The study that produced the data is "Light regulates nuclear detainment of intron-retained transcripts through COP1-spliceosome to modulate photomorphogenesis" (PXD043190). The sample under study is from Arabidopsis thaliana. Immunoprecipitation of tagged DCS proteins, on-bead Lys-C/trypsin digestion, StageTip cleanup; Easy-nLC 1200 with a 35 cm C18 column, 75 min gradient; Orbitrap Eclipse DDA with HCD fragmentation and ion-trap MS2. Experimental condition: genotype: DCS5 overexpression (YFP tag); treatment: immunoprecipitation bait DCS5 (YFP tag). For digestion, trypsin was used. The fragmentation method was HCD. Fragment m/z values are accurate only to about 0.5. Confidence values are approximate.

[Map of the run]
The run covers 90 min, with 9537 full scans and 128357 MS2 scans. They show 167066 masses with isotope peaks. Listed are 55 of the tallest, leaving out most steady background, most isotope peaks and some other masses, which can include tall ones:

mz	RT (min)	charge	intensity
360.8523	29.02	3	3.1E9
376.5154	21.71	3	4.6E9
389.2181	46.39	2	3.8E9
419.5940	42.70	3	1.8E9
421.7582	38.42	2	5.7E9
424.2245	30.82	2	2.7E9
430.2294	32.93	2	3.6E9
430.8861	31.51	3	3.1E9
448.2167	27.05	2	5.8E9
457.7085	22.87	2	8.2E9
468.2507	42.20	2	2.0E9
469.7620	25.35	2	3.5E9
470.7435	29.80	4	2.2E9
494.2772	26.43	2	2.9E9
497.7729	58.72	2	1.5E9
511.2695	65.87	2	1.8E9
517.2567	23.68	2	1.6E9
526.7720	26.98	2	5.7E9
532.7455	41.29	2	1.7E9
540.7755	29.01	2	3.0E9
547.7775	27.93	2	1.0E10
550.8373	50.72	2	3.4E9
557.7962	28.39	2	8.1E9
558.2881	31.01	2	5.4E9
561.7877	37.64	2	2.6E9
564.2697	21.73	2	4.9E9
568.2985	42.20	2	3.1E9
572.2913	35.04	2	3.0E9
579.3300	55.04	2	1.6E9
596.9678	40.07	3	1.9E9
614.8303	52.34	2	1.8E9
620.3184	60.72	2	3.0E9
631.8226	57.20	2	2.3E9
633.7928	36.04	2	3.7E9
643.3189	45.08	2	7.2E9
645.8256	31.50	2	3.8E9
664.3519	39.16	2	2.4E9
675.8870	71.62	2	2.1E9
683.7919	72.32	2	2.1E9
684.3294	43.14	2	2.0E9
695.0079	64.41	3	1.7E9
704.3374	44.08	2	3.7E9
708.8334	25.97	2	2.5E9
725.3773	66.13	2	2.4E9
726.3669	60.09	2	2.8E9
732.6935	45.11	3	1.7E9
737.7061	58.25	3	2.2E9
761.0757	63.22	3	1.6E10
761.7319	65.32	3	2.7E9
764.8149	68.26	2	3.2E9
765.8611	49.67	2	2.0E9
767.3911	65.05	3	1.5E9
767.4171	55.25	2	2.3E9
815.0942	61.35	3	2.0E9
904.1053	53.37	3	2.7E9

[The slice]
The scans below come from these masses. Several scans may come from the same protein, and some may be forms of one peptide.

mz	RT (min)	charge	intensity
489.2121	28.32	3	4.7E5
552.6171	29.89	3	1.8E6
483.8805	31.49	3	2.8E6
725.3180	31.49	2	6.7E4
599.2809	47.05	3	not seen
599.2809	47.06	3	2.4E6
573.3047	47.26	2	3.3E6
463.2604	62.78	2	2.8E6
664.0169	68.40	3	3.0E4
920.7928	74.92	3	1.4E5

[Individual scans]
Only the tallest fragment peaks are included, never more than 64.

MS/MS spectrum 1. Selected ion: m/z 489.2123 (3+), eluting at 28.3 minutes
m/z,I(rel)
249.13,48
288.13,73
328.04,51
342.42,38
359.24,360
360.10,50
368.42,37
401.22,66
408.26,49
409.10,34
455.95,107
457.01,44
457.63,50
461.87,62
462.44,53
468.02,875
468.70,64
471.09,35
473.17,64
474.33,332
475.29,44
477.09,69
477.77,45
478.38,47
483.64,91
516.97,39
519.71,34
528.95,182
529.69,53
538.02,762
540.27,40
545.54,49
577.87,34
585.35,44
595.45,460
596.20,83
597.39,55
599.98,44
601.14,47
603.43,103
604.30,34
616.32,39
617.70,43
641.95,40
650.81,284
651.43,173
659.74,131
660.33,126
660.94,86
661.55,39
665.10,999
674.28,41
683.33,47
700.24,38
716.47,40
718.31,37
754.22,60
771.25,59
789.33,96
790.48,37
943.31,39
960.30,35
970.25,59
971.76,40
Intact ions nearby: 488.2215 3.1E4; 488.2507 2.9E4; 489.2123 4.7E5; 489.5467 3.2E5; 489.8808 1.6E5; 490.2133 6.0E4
Assignment: M[Oxidation]EDERDAEDAIR (99%)
From: Serine/arginine-rich splicing factor RS40 (RS40, P92965) (or a close relative)
Ion assignments: a2 at 249.13, y2 at 288.13, y3 at 359.24, y3 M+1 at 360.10, y4 at 474.33, y4 M+1 at 475.29, precursor-18^3+ at 483.64, y9-18^2+ at 528.95, y9^2+ at 538.02, y5-18 at 585.35, y10^2+ at 595.45, y5 at 603.43, y5 M+1 at 604.30, y11-18^2+ at 650.81, y11^2+ at 659.74, y6 at 674.28, y7 at 789.33, y7 M+1 at 790.48

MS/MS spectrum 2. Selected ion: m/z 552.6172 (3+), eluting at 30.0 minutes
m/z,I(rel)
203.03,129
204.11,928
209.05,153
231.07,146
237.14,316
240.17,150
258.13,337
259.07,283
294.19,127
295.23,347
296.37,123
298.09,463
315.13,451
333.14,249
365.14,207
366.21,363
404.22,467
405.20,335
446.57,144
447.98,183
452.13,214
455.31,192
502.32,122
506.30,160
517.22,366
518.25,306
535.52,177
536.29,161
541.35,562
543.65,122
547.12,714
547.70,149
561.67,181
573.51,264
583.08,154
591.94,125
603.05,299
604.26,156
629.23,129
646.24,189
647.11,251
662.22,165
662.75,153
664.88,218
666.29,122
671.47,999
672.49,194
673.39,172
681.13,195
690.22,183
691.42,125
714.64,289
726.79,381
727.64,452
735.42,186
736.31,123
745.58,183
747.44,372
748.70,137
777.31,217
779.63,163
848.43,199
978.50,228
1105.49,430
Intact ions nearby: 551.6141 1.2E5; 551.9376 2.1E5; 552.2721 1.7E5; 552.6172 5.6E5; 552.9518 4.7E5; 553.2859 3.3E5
Assignment: WQHVKETTEIAEGK (99%)
From: Sedoheptulose-1,7-bisphosphatase, chloroplastic (At3g55800, P46283)
Ion assignments: y2 at 204.11, b2 at 315.13, y3 at 333.14, y4 at 404.22, b3 at 452.13, b7^2+ at 455.31, y5 at 517.22, y11^2+ at 603.05, y6 at 646.24, y12^2+ at 671.47, b12^2+ at 726.79, y13^2+ at 735.42, y7 at 747.44, y8 at 848.43, y10 at 1105.49

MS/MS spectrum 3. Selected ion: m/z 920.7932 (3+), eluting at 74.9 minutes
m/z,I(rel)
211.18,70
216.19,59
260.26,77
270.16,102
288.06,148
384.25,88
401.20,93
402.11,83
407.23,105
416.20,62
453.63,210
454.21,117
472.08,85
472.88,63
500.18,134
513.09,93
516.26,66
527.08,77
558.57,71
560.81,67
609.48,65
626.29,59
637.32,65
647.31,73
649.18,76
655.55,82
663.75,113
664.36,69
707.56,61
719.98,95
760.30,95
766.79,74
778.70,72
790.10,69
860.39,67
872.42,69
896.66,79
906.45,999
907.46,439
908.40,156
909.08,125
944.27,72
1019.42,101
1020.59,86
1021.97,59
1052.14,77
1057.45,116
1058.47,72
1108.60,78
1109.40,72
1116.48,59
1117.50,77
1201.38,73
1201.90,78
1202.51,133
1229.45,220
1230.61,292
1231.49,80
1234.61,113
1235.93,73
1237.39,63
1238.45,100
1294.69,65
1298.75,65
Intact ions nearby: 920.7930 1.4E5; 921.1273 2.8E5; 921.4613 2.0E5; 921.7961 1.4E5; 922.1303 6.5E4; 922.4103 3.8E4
Assignment: TADAGENWDRIPLSSQLPGDMVFIK (99%)
From: Photosystem II stability/assembly factor HCF136, chloroplastic (HCF136, O82660)
Ion assignments: b3-18 at 270.16, b3 at 288.06, y3 at 407.23, b5 at 416.20, y8^2+ at 453.63, b6-18 at 527.08, y5 at 637.32, b12^2+ at 663.75, y8 at 906.45, y8 M+1 at 907.46, y9 at 1019.42, y19^2+ at 1108.60, b10 at 1116.48, b11 at 1229.45, y11 at 1234.61, y23^2+ at 1294.69

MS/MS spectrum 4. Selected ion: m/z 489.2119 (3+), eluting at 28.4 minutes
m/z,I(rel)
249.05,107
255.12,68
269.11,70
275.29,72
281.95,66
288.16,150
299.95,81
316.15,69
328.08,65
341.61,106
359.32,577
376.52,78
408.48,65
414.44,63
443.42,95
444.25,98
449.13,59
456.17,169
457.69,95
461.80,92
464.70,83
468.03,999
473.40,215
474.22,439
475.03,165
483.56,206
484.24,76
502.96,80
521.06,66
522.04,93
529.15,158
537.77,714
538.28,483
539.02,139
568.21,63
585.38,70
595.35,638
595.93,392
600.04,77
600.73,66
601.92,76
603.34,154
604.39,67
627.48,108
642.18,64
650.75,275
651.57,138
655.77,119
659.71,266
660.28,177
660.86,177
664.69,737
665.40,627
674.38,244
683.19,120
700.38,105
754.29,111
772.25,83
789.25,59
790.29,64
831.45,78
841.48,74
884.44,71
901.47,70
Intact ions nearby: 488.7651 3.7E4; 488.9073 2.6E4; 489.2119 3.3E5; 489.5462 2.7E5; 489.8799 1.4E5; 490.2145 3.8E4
The same precursor as scan 1 and at about the same time. The peaks in common include that scan's y3, y4, y5, y6, y7, y9^2+, y10^2+ and y11^2+.
Assignment: M[Oxidation]EDERDAEDAIR (99%)
From: Serine/arginine-rich splicing factor RS40 (RS40, P92965) (or a close relative)
Ion assignments: a2 at 249.05, y2 at 288.16, y3 at 359.32, y8^2+ at 473.40, y4 at 474.22, y4 M+1 at 475.03, precursor-18^3+ at 483.56, b4 at 521.06, y9^2+ at 537.77, y5-18 at 585.38, y10^2+ at 595.35, y5 at 603.34, y5 M+1 at 604.39, y11^2+ at 659.71, y6 at 674.38, y7 at 789.25

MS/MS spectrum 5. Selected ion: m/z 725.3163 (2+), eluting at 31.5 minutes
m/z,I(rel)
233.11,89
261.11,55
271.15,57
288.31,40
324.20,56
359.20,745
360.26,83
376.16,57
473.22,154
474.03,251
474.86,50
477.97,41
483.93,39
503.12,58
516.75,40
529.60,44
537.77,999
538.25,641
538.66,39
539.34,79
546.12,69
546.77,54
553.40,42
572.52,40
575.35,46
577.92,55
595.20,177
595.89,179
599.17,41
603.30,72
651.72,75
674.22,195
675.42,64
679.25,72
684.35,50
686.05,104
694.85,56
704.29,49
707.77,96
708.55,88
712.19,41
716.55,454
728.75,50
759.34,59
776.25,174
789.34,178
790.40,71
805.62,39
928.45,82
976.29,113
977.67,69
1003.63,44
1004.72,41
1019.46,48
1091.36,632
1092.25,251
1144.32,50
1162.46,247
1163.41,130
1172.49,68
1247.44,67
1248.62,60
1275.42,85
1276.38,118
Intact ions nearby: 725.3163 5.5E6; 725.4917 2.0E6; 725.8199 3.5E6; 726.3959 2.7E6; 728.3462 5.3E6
Relative to scan 4, the neutral mass is about 16.00 Da lighter. The peaks in common include that scan's y2, y3, y5, y6, y7, y8^2+, y9^2+ and y10^2+.
Assignment: MEDERDAEDAIR (99%)
From: Serine/arginine-rich splicing factor RS40 (RS40, P92965) (or a close relative)
Ion assignments: a2 at 233.11, b2 at 261.11, y2-17 at 271.15, y2 at 288.31, y3 at 359.20, y3 M+1 at 360.26, b3 at 376.16, y8^2+ at 473.22, y9^2+ at 537.77, y10^2+ at 595.20, y5 at 603.30, y6 at 674.22, y6 M+1 at 675.42, precursor-18^2+ at 716.55, b6-17 at 759.34, b6 at 776.25, y7 at 789.34, y7 M+1 at 790.40, y8-17 at 928.45, b8 at 976.29, b9 at 1091.36, b9 M+1 at 1092.25, b10-18 at 1144.32, b10 at 1162.46, b10 M+1 at 1163.41, y10-17 at 1172.49, a11 at 1247.44, b11 at 1275.42

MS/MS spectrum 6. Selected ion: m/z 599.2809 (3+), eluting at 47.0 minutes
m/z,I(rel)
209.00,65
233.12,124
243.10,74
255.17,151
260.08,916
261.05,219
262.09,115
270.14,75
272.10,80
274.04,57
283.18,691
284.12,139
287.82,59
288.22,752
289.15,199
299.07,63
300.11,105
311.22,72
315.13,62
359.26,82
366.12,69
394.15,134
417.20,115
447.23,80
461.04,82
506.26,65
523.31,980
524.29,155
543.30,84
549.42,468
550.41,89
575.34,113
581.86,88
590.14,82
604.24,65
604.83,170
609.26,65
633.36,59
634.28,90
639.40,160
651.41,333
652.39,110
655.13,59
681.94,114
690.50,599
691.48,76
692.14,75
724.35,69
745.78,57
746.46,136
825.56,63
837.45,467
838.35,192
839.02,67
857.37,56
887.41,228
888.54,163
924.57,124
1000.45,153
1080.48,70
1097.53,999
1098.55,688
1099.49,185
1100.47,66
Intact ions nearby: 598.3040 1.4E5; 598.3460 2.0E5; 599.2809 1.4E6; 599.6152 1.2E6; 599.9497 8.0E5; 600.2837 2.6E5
Assignment: TWEPGQPYWQPHNR (99%)
From: Photosystem II stability/assembly factor HCF136, chloroplastic (HCF136, O82660)
Ion assignments: a2 at 260.08, b2-18 at 270.14, y2-17 at 272.10, b2 at 288.22, y2 at 289.15, b3 at 417.20, y4-17 at 506.26, y4 at 523.31, y4 M+1 at 524.29, a5 at 543.30, y8^2+ at 549.42, y5-17 at 634.28, y5 at 651.41, y5 M+1 at 652.39, y11^2+ at 690.50, y6 at 837.45, y6 M+1 at 838.35, y13-18^2+ at 839.02, y7 at 1000.45, y8-17 at 1080.48, y8 at 1097.53, y8 M+1 at 1098.55

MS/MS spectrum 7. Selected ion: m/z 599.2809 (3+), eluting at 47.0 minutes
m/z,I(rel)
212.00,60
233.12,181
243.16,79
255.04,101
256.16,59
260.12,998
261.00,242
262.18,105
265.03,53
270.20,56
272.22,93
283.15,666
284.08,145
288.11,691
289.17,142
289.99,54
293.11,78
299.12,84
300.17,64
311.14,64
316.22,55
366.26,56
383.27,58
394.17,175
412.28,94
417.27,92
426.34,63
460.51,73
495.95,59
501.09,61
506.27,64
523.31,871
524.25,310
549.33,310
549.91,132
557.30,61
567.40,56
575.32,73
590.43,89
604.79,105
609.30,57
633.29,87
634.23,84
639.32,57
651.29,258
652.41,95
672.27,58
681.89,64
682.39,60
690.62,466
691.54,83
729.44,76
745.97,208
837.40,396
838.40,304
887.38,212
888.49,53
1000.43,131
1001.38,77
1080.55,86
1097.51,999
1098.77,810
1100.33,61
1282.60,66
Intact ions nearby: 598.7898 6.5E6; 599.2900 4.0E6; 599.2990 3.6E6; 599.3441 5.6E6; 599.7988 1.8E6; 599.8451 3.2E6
The same precursor as scan 6 and at about the same time. The peaks in common include that scan's y2, y4, y5, y6, y7, y8, y8^2+ and y11^2+.
Assignment: TWEPGQPYWQPHNR (99%)
From: Photosystem II stability/assembly factor HCF136, chloroplastic (HCF136, O82660)
Ion assignments: a2 at 260.12, b2-18 at 270.20, b2 at 288.11, y2 at 289.17, b3 at 417.27, y3 at 426.34, y4-17 at 506.27, y4 at 523.31, y4 M+1 at 524.25, y8^2+ at 549.33, y9-17^2+ or y9-18^2+ at 604.79, y5-18 or y10-17^2+ at 633.29, y5 at 651.29, y5 M+1 at 652.41, y11^2+ at 690.62, y12-18^2+ or b12-17^2+ at 745.97, y6 at 837.40, y7 at 1000.43, y7 M+1 at 1001.38, y8 at 1097.51, y10 at 1282.60

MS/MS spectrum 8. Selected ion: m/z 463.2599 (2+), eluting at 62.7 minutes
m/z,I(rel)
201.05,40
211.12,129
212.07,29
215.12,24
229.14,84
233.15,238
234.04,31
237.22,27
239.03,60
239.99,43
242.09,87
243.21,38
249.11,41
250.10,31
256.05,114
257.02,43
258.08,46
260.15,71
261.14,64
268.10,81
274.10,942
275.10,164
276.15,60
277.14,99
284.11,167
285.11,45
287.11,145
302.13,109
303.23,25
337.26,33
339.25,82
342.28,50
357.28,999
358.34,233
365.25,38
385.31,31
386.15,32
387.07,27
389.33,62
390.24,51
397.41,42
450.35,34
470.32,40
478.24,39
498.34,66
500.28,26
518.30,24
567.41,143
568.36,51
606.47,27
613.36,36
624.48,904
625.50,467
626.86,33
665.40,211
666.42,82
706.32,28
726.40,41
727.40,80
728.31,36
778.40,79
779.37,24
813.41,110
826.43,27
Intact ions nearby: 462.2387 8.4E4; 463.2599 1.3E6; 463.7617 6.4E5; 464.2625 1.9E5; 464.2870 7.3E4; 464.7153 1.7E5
Assignment: DWGPLPLK (99%)
From: Universal stress protein PHOS32 (PHOS32, Q8VYN9)
Ion assignments: y2 at 260.15, a2 at 274.10, b2-18 at 284.11, b2 at 302.13, y3-18 at 339.25, y3 at 357.28, y3 M+1 at 358.34, y4 at 470.32, y5 at 567.41, y5 M+1 at 568.36, y6 at 624.48, y6 M+1 at 625.50

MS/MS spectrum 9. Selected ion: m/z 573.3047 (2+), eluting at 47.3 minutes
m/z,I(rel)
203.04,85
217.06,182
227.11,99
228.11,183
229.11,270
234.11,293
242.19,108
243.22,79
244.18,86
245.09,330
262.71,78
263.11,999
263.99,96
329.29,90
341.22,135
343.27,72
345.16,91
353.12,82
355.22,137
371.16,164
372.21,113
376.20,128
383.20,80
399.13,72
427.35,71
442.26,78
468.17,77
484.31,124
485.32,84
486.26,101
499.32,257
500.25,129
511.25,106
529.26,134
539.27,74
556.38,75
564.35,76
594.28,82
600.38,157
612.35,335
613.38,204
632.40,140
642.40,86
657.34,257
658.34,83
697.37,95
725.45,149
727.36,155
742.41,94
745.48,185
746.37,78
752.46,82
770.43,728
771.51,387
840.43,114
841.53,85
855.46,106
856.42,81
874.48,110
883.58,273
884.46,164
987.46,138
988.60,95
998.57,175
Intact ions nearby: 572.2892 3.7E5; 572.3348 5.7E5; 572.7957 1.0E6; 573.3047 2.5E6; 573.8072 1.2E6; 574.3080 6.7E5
Assignment: SALKEAGLLDE (98%)
From: DEAD-box ATP-dependent RNA helicase 38 (RH38, Q93ZG7)
Ion assignments: a3 at 244.18, y2-18 at 245.09, y2 at 263.11, y3 at 376.20, b4-17 at 383.20, b9^2+ at 442.26, b5-18 at 511.25, b5 at 529.26, precursor-18^2+ at 564.35, b6 at 600.38, b7 at 657.34, b7 M+1 at 658.34, a8 at 742.41, b8-18 at 752.46, b8 at 770.43, b8 M+1 at 771.51, y8 at 874.48, b9 at 883.58, b9 M+1 at 884.46, y9 at 987.46, y9 M+1 at 988.60, b10 at 998.57

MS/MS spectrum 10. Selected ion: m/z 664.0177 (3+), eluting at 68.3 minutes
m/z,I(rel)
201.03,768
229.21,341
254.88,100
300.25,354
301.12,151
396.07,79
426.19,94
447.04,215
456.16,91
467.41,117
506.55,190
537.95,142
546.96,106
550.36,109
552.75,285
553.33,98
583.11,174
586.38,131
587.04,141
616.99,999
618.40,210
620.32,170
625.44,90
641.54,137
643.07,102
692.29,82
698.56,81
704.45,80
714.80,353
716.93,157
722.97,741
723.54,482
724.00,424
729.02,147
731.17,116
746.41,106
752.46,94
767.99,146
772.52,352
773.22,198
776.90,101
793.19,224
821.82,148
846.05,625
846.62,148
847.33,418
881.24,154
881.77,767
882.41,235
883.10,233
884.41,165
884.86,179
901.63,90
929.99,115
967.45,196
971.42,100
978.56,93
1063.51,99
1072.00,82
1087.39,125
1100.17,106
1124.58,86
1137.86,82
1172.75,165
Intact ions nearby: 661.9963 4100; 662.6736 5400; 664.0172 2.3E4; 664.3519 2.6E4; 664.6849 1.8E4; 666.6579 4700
Assignment: DIAFVPDEPSRGFLLGTR (99%)
From: Photosystem II stability/assembly factor HCF136, chloroplastic (HCF136, O82660)
Ion assignments: a2 at 201.03, b2 at 229.21, b3 at 300.25, y10^2+ at 552.75, y11^2+ at 616.99, b6-18 at 625.44, b12^2+ at 643.07, y13^2+ at 722.97, y7-17 at 746.41, y14^2+ at 772.52, y15^2+ at 846.05, y16^2+ at 881.77, y8-18 at 901.63

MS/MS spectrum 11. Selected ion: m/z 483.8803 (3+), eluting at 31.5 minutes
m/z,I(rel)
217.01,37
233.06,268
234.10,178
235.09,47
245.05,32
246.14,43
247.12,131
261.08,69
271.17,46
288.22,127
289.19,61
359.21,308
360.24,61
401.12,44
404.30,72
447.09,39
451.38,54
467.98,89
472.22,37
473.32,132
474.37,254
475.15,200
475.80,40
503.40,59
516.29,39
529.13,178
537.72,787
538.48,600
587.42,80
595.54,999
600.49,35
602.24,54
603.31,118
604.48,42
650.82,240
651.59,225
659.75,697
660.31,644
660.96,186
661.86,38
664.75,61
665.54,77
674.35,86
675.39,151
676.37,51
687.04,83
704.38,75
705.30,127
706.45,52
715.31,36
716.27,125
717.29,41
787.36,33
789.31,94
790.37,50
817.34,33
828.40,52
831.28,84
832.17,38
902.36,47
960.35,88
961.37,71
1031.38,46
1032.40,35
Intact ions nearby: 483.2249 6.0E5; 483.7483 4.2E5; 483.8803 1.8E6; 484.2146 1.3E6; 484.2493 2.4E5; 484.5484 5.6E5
Same neutral mass as scan 5, at another charge and at about the same time. The peaks in common include that scan's y2, y3, y5, y6, y7, y8^2+, y9^2+ and y10^2+.
Assignment: MEDERDAEDAIR (99%)
From: Serine/arginine-rich splicing factor RS40 (RS40, P92965) (or a close relative)
Ion assignments: a2 at 233.06, b2 at 261.08, y2-17 at 271.17, y2 at 288.22, y3 at 359.21, y3 M+1 at 360.24, y8^2+ at 473.32, y4 at 474.37, y9^2+ at 537.72, y10^2+ at 595.54, y5 at 603.31, y5 M+1 at 604.48, y11-18^2+ at 650.82, y11^2+ at 659.75, y6 at 674.35, y7 at 789.31, y7 M+1 at 790.37

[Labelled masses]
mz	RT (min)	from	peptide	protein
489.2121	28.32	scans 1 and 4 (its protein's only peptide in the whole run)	M[Oxidation]EDERDAEDAIR	RS40 (or a close relative) (rests on one peptide)
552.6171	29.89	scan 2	WQHVKETTEIAEGK	At3g55800
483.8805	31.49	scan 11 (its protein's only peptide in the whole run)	MEDERDAEDAIR	RS40 (or a close relative) (rests on one peptide)
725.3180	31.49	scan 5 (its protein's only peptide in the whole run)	MEDERDAEDAIR	RS40 (or a close relative) (rests on one peptide)
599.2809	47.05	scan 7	TWEPGQPYWQPHNR	HCF136
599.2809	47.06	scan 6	TWEPGQPYWQPHNR	HCF136
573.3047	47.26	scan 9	SALKEAGLLDE	RH38
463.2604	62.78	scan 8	DWGPLPLK	PHOS32
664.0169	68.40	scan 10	DIAFVPDEPSRGFLLGTR	HCF136
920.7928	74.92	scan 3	TADAGENWDRIPLSSQLPGDMVFIK	HCF136

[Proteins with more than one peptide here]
- Scans 3, 6, 7 and 10: 3 peptides of Photosystem II stability/assembly factor HCF136, chloroplastic (HCF136, O82660). These scans cover residues 100-117, 169-193 and 272-285 of its 403 residues.